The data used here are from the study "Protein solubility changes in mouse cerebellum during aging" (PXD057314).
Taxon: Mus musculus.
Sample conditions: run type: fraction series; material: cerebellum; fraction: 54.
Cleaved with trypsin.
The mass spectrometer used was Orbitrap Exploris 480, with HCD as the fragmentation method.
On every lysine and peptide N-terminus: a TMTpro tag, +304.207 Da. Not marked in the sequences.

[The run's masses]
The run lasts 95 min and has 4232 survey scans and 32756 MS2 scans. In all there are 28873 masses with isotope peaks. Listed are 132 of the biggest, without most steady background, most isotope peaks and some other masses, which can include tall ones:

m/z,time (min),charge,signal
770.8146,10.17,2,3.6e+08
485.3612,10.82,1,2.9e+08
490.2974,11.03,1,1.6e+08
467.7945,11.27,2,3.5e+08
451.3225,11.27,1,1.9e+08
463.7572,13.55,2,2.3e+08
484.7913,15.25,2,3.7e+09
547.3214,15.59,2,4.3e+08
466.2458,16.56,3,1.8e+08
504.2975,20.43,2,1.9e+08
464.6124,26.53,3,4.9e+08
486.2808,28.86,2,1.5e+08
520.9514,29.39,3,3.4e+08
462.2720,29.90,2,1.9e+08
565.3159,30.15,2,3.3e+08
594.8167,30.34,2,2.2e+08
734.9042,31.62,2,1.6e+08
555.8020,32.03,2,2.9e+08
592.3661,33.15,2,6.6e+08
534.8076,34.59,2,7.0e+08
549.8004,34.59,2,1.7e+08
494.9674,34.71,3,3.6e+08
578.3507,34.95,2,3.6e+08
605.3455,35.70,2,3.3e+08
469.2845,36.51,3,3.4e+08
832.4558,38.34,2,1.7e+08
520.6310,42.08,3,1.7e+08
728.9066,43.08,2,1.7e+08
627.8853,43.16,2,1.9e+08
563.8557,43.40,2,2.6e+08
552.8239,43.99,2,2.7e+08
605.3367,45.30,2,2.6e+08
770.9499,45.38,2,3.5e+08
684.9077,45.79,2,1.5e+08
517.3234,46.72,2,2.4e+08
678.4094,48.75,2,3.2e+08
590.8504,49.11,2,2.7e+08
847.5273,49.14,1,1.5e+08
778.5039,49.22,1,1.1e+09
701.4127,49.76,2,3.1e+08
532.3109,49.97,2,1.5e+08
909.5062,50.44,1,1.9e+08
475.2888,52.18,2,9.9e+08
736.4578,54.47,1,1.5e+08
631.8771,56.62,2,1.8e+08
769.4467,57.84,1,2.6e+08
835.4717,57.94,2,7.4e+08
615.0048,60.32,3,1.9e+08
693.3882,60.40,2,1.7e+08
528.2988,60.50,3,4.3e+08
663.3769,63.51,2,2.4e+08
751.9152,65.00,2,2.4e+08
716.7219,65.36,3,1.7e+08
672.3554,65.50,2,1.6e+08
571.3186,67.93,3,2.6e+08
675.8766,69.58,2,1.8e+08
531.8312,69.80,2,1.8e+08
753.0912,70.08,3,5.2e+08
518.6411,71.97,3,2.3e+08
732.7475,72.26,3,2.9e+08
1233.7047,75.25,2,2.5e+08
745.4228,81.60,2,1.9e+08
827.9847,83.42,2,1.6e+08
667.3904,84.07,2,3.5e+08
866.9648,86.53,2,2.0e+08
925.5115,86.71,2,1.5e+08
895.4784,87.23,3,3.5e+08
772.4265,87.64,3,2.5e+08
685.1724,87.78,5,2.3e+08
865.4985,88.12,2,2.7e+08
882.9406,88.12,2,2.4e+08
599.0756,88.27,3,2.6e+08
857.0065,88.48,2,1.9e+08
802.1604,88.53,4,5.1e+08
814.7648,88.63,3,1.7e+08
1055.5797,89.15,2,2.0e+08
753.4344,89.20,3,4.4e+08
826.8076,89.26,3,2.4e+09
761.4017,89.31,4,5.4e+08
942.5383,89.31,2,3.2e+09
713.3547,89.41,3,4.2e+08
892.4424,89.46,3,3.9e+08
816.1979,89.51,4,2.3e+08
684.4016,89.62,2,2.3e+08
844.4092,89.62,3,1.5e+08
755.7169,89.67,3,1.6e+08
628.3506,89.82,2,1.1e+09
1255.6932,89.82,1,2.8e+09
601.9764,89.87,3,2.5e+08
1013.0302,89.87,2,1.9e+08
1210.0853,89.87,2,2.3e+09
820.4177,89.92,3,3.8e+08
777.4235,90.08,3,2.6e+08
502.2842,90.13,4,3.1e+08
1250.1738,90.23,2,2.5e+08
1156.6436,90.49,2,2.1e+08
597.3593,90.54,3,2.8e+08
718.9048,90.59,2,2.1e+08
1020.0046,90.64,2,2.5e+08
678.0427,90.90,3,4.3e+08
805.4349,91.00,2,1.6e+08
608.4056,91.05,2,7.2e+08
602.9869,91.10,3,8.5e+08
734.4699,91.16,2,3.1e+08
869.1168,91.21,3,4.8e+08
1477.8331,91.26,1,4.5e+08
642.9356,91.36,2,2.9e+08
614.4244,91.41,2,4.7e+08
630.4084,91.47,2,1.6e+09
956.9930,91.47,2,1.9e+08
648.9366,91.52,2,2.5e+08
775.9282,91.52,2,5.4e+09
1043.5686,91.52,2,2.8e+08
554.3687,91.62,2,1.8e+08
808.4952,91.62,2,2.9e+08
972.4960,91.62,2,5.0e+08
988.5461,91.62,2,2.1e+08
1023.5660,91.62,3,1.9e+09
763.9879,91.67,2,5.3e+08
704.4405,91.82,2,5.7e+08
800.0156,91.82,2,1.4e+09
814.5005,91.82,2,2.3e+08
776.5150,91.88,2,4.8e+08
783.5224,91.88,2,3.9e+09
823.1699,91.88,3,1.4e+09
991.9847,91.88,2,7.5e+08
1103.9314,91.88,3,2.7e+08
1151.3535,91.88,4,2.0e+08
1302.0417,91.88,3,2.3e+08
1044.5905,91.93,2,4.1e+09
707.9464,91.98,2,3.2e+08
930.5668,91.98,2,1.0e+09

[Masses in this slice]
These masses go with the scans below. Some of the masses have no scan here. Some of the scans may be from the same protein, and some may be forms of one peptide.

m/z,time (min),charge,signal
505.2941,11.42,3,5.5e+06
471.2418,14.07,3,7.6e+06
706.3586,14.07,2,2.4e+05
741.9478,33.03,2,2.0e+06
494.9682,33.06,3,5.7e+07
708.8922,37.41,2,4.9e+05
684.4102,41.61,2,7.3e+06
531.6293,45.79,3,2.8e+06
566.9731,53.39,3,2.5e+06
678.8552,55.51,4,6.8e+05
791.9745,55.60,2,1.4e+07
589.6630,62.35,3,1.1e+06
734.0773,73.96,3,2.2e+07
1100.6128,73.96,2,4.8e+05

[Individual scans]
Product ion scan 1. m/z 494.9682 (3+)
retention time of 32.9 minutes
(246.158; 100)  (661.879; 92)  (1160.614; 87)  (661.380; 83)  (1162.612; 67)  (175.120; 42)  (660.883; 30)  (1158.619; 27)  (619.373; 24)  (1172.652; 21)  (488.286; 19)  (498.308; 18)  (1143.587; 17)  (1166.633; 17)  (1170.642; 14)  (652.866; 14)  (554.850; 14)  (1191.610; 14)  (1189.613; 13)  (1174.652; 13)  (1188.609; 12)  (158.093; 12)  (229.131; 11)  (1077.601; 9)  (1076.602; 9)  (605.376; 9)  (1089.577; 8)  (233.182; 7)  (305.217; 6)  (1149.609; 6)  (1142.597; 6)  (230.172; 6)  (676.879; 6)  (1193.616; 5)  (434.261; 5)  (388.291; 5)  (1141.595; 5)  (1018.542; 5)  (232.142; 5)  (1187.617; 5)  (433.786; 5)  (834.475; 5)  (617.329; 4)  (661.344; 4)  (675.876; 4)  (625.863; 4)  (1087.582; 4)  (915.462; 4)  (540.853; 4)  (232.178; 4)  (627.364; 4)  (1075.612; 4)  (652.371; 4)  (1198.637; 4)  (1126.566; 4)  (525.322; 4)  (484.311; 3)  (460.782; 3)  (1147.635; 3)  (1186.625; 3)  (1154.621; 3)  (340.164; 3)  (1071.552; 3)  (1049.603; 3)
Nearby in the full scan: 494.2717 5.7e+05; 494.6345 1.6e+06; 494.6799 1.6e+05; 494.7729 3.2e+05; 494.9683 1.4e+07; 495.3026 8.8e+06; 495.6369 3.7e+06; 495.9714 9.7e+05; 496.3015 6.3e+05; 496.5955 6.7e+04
Shortlist:
  EKELEAR (prob. 99%)
Annotation: y1 175.120, y2 246.158, y4 488.286, y5 617.329, y6++ 525.322, b1 434.261, b2++ 433.786, b3++ 498.308, b4++ 554.850, b5++ 619.373, y1-NH3 158.093, y2-NH3 229.131, tag ion 305.217

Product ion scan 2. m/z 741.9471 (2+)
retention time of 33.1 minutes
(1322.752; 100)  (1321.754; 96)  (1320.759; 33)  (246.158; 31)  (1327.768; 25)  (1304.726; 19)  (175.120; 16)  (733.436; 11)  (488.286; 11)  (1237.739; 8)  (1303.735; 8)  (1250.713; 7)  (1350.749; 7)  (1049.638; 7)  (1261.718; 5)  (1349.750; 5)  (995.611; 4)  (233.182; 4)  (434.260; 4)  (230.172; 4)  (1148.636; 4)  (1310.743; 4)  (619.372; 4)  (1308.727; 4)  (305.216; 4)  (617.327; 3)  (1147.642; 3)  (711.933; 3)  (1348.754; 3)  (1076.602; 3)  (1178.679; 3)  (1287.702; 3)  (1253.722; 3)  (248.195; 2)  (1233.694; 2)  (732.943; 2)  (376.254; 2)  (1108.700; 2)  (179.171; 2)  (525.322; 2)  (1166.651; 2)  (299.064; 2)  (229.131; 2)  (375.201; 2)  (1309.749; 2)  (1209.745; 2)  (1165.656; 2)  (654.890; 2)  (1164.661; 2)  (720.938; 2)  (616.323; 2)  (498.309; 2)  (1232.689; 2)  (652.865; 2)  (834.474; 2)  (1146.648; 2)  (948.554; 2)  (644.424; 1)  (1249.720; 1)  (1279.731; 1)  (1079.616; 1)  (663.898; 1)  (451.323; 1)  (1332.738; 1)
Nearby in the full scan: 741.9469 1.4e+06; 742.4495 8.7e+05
The same neutral mass as scan 1, in a different charge state and at about the same time. Recurring here: scan 1's b1, b5++, y1, y2, y4, y5 and y6++.
Shortlist:
  EKELEAR (prob. 99%)
Annotation: y1 175.120, y2 246.158, y3 375.201, y4 488.286, y5 617.327, y6 1049.638, y6++ 525.322, b1 434.260, b3 995.611, b4 1108.700, b5 1237.739, b5++ 619.372, b6++ 654.890, y2-NH3 229.131, a5 1209.745, precursor-H2O++ 732.943, precursor-NH3++ 733.436, tag ion 305.216

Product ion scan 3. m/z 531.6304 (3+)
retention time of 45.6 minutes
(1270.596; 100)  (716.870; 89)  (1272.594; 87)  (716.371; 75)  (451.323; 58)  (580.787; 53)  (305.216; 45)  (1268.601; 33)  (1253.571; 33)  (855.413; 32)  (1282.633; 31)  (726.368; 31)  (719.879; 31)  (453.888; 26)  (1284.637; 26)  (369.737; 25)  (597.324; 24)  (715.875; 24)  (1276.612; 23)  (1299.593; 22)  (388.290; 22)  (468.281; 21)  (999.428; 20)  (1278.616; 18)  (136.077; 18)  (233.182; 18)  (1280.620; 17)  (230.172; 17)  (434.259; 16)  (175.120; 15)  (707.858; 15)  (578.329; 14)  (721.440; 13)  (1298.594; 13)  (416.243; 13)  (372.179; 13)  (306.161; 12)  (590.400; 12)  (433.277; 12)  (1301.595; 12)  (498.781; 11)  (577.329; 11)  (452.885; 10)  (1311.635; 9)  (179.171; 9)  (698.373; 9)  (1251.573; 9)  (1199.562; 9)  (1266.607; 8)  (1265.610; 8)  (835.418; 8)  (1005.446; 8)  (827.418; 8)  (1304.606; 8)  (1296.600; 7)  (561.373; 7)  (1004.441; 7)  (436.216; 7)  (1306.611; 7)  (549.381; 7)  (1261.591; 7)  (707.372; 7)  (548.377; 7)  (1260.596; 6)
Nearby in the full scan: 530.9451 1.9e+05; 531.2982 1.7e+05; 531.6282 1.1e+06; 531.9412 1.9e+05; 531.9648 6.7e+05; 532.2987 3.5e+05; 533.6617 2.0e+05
Shortlist:
  YEEEMRK (prob. 99%)
Annotation: y1 451.323, y3++ 369.737, y4++ 434.259, y5++ 498.781, b1 468.281, b2 597.324, b3 726.368, b4 855.413, y2-NH3 590.400, y3-NH3 721.440, a3 698.373, a4 827.418, immonium Y 136.077, tag ion 305.216

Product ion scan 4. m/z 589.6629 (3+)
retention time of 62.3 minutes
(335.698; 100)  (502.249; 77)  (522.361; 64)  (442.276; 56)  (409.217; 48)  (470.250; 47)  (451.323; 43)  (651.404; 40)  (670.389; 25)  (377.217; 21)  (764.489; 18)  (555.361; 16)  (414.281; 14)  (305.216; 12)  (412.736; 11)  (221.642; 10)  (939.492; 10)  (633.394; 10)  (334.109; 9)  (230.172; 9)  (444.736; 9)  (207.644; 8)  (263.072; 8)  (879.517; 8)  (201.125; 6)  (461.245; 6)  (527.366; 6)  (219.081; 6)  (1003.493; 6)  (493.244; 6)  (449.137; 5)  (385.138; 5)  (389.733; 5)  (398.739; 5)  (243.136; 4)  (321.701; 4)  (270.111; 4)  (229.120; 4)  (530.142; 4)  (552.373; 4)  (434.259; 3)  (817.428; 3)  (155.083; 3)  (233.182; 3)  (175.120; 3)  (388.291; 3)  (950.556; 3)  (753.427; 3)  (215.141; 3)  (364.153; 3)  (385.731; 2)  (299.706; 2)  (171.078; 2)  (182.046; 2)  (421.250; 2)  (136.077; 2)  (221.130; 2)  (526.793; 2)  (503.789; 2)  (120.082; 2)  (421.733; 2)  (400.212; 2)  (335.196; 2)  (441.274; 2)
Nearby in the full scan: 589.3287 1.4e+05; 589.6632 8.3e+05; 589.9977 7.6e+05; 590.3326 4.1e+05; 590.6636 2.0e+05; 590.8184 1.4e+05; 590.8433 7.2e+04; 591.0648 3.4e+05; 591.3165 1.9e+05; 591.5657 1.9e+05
Shortlist:
  HLDM(+15.99)ADLEAK (prob. 99%)
Annotation: y1 451.323, y2 522.361, y3 651.404, y4 764.489, y5 879.517, y6 950.556, b1 442.276, b1++ 221.642, b2 555.361, b3 670.389, b3++ 335.698, b4 817.428, b4++ 409.217, b5++ 444.736, b6 1003.493, b6++ 502.249, y3-H2O 633.394, b4-CH4SO 753.427, b4-H2O++ 400.212, b6-CH4SO 939.492, b6-H2O++ 493.244, a1 414.281, a2 527.366, internal-LD-CO 201.125, internal-LE-CO 215.141, internal-M(+15.99)A 219.081, internal-LD 229.120, internal-LE 243.136, internal-DM(+15.99) 263.072, internal-DM(+15.99)A 334.109, internal-DM(+15.99)AD 449.137, tag ion 305.216

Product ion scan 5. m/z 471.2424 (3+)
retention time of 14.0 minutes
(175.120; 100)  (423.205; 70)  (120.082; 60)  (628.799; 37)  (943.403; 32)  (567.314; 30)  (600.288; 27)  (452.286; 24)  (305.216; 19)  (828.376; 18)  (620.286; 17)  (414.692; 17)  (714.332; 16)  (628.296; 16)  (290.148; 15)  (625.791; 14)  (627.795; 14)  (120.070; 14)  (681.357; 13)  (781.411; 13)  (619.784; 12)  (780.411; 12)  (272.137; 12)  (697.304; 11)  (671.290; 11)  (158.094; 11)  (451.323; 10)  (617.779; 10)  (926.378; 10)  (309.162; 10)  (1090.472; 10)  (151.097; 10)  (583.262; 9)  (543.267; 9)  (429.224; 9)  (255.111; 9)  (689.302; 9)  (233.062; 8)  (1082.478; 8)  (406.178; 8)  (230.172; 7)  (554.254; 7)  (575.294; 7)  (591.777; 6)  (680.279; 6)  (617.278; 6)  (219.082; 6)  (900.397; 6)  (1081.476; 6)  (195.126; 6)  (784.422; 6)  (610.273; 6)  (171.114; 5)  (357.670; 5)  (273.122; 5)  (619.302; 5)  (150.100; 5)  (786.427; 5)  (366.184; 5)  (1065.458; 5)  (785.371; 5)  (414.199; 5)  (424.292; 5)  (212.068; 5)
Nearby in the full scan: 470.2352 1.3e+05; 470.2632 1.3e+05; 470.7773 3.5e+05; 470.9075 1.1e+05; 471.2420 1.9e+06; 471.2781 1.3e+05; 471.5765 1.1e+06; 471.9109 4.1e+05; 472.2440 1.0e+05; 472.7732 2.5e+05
Shortlist:
  FDNNGNRDR (prob. 99%)
Annotation: y1 175.120, y2 290.148, y5++ 309.162, y6++ 366.184, y7++ 423.205, b1 452.286, b2 567.314, b3 681.357, b8++ 619.302, y1-NH3 158.094, y2-H2O 272.137, y2-NH3 273.122, y3-NH3 429.224, y4-NH3 543.267, y5-NH3 600.288, y6-NH3 714.332, y6-NH3++ 357.670, y7-NH3 828.376, y7-H2O++ 414.199, y7-NH3++ 414.692, y8-NH3 943.403, a1 424.292, immonium F 120.082, tag ion 305.216

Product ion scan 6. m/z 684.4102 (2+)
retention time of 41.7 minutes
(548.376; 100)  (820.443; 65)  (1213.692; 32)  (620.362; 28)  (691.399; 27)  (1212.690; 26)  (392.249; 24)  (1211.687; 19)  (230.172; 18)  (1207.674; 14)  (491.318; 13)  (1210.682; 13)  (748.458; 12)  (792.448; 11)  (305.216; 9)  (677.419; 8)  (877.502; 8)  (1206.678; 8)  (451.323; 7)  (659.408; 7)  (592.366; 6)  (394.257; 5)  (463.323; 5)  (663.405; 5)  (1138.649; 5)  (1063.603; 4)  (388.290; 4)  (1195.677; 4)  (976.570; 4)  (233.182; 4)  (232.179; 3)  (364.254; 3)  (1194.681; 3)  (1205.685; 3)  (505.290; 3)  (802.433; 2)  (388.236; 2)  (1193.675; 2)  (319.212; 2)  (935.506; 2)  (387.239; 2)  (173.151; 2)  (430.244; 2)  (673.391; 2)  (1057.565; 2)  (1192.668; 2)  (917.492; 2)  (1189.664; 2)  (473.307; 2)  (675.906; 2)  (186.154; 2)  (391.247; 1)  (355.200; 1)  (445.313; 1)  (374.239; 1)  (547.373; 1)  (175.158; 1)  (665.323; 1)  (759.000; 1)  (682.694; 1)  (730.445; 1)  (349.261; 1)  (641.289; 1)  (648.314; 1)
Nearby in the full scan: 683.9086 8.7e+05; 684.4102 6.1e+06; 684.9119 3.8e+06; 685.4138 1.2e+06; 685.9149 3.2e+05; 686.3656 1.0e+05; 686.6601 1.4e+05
Shortlist:
  SVEAEPK (prob. 99%)
Annotation: y1 451.323, y2 548.376, y3 677.419, y4 748.458, y5 877.502, y6 976.570, b1 392.249, b2 491.318, b3 620.362, b4 691.399, b5 820.443, b6 917.492, y3-H2O 659.408, y4-H2O 730.445, y5-H2O++ 430.244, b2-H2O 473.307, b4-H2O 673.391, b5-H2O 802.433, a1 364.254, a2 463.323, a3 592.366, a4 663.405, a5 792.448, tag ion 305.216

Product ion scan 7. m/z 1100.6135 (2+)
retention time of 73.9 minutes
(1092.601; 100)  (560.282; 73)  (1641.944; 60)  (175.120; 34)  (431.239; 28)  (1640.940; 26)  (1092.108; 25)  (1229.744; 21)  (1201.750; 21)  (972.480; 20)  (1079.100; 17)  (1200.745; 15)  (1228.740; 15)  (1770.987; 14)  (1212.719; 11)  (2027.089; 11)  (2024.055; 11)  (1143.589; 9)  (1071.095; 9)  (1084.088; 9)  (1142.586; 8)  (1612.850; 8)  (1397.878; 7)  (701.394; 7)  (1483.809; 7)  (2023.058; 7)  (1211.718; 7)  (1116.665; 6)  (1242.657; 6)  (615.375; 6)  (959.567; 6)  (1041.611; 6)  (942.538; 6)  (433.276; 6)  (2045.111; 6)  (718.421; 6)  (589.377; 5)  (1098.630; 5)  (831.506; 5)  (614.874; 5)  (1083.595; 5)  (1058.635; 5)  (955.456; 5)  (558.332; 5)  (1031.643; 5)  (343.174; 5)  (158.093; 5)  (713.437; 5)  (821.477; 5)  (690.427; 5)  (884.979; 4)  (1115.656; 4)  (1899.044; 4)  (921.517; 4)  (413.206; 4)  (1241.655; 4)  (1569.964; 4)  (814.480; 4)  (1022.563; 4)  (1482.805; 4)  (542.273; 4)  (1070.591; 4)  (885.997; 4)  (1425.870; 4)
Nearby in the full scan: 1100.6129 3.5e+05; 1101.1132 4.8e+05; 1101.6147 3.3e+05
Shortlist:
  QRELQVGIPVTDEAGQR (prob. 99%)
Annotation: y1 175.120, y4 431.239, y5 560.282, y9 972.480, y11 1142.586, y12 1241.655, y14 1482.805, b1 433.276, b2 589.377, b3 718.421, b4 831.506, b5 959.567, b6 1058.635, b7 1115.656, b8 1228.740, b8++ 614.874, b12 1640.940, y1-NH3 158.093, y3-NH3 343.174, y5-H2O 542.273, y9-NH3 955.456, b3-NH3 701.394, b4-NH3 814.480, b5-NH3 942.538, b6-NH3 1041.611, b7-NH3 1098.630, b8-NH3 1211.718, a3 690.427, a8 1200.745, precursor-NH3++ 1092.108, internal-PVTD 413.206, b8++ M+1 615.375, y11 M+1 1143.589, a8 M+1 1201.750, b8 M+1 1229.744, y12 M+1 1242.657, y14 M+1 1483.809

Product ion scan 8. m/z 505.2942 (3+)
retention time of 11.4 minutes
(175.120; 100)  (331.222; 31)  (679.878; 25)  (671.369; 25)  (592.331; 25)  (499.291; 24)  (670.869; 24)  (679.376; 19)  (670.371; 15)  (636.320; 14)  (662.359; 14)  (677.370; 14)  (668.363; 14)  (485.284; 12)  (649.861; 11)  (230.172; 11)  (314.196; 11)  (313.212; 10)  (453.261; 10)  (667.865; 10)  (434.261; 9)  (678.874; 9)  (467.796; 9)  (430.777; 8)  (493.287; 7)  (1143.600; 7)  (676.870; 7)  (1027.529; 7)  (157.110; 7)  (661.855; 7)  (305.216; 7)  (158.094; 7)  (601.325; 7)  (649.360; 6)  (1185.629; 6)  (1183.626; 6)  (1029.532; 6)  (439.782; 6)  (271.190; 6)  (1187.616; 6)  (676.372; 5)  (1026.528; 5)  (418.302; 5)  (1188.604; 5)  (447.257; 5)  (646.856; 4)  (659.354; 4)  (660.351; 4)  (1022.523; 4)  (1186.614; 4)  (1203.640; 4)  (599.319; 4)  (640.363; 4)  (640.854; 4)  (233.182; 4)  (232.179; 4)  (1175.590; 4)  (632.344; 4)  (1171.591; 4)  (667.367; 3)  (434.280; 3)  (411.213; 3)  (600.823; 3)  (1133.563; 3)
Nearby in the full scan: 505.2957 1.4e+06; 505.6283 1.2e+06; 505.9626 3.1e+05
Shortlist:
  ESDKDRR (prob. 90%)
Annotation: y1 175.120, y2 331.222, y4++ 439.782, b1 434.261, b3 636.320, b5++ 592.331, y1-H2O 157.110, y1-NH3 158.094, y2-H2O 313.212, y2-NH3 314.196, y4-H2O++ 430.777, precursor-H2O+++ 499.291, tag ion 305.216

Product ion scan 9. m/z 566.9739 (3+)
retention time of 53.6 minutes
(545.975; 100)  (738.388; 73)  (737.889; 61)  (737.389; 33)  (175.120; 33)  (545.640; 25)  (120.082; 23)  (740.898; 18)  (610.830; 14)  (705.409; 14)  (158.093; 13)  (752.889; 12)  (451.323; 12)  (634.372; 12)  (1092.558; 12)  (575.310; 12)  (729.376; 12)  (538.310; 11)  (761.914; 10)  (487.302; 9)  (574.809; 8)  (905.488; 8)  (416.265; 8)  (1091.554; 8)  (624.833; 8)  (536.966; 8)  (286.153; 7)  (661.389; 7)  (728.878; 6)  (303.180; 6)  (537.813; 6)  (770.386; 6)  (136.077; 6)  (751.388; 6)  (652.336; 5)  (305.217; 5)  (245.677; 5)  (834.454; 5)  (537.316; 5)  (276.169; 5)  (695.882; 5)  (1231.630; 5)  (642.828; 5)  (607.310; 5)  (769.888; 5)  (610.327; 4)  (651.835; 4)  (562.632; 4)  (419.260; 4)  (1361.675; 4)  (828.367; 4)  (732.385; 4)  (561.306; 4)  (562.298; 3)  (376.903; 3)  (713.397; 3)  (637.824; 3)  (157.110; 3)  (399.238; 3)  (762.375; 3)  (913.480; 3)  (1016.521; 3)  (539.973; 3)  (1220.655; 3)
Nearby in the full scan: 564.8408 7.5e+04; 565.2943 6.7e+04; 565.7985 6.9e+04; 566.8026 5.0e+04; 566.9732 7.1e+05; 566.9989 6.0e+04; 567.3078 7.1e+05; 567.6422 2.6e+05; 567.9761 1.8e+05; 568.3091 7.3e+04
Shortlist:
  M(+15.99)RGEAEAFAIGAR (prob. 99%)
Annotation: y1 175.120, y3 303.180, y4 416.265, y5 487.302, y6 634.372, y7 705.409, y8 834.454, y9 905.488, y11 1091.554, y1-H2O 157.110, y1-NH3 158.093, y3-NH3 286.153, y4-NH3 399.238, y10-H2O 1016.521, precursor-CH4SO+++ 545.640, immonium F 120.082, tag ion 305.217

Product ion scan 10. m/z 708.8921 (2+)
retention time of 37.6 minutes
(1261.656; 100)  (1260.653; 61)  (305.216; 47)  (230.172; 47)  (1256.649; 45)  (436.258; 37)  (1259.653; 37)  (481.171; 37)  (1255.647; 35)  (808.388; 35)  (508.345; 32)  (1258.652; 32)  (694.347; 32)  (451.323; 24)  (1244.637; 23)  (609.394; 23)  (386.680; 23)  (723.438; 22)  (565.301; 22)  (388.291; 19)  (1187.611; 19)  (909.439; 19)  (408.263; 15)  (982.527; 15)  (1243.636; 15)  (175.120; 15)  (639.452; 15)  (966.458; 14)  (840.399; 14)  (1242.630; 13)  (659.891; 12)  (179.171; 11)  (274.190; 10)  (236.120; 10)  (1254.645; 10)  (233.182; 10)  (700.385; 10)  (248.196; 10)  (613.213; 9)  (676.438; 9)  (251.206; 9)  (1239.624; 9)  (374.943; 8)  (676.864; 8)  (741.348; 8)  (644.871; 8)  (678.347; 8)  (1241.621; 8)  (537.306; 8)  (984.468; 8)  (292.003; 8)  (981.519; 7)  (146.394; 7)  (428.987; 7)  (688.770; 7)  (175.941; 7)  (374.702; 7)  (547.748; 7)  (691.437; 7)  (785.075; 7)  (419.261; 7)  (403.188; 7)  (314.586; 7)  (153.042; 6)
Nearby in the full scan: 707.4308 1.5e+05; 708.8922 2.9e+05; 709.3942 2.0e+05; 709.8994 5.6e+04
Shortlist:
  MEENTGK (prob. 99%)
Annotation: y1 451.323, y2 508.345, y3 609.394, y4 723.438, y6 981.519, b1 436.258, b2 565.301, b3 694.347, b4 808.388, b5 909.439, b6 966.458, a1 408.263, a2 537.306, tag ion 305.216

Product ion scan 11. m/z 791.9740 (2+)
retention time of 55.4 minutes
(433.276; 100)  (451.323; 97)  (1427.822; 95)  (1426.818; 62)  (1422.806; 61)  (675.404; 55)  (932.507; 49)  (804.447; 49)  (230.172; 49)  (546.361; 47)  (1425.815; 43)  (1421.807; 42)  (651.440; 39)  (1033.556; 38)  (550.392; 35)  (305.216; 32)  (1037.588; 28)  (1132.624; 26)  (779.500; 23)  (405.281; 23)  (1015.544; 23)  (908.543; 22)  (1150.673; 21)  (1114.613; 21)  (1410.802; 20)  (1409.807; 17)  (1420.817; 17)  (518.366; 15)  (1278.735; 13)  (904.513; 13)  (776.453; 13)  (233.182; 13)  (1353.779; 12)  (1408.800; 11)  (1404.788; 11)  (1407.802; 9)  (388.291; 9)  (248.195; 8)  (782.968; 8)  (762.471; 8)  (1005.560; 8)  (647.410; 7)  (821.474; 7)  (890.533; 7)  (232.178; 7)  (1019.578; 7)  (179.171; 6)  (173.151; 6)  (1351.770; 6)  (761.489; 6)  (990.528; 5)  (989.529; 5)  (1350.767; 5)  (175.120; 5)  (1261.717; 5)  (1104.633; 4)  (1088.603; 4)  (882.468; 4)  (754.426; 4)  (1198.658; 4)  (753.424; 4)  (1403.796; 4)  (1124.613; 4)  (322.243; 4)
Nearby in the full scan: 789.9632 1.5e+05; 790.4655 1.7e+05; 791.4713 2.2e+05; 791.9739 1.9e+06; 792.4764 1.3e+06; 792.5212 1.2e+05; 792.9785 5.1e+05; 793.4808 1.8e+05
Shortlist:
  QIEEQTVK (prob. 99%)
Annotation: y1 451.323, y2 550.392, y3 651.440, y4 779.500, y5 908.543, y6 1037.588, y7 1150.673, b1 433.276, b2 546.361, b3 675.404, b4 804.447, b5 932.507, b6 1033.556, b7 1132.624, y4-H2O 761.489, y4-NH3 762.471, y5-H2O 890.533, y6-H2O 1019.578, b6-H2O 1015.544, b7-H2O 1114.613, a1 405.281, a2 518.366, a3 647.410, a4 776.453, a5 904.513, a6 1005.560, a7 1104.633, precursor-H2O++ 782.968, tag ion 305.216

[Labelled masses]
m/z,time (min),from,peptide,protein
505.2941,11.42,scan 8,ESDKDRR,Prkcb (or a close relative)
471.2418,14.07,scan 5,FDNNGNRDR,Prkcb (or a close relative)
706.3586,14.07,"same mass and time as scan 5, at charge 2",FDNNGNRDR,Prkcb (or a close relative)
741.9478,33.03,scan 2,EKELEAR,Flot1
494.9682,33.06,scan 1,EKELEAR,Flot1
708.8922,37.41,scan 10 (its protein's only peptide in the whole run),MEENTGK,Pde5a (rests on one peptide)
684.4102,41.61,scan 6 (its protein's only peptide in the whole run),SVEAEPK,Osbpl1a (rests on one peptide)
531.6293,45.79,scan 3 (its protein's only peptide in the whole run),YEEEMRK,Purg (rests on one peptide)
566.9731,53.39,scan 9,M(+15.99)RGEAEAFAIGAR,Flot1
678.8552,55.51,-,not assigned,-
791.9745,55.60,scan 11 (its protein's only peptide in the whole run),QIEEQTVK,Rdx (rests on one peptide)
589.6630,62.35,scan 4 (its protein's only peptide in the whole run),HLDM(+15.99)ADLEAK,Gcat (rests on one peptide)
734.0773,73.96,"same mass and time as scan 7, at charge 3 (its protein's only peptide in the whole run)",QRELQVGIPVTDEAGQR,Sfxn3 (rests on one peptide)
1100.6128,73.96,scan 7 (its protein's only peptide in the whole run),QRELQVGIPVTDEAGQR,Sfxn3 (rests on one peptide)

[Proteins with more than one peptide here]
- Scans 1, 2 and 9: 2 peptides of Flotillin-1 (Flot1, O08917). These scans cover residues 276-282 and 318-330 of its 428 residues.
- Scans 5 and 8: 2 peptides of Isoform Beta-II of Protein kinase C beta type (Prkcb, P68404-2). These scans cover residues 233-239 and 328-336 of its 673 residues. Each could also come from a close relative.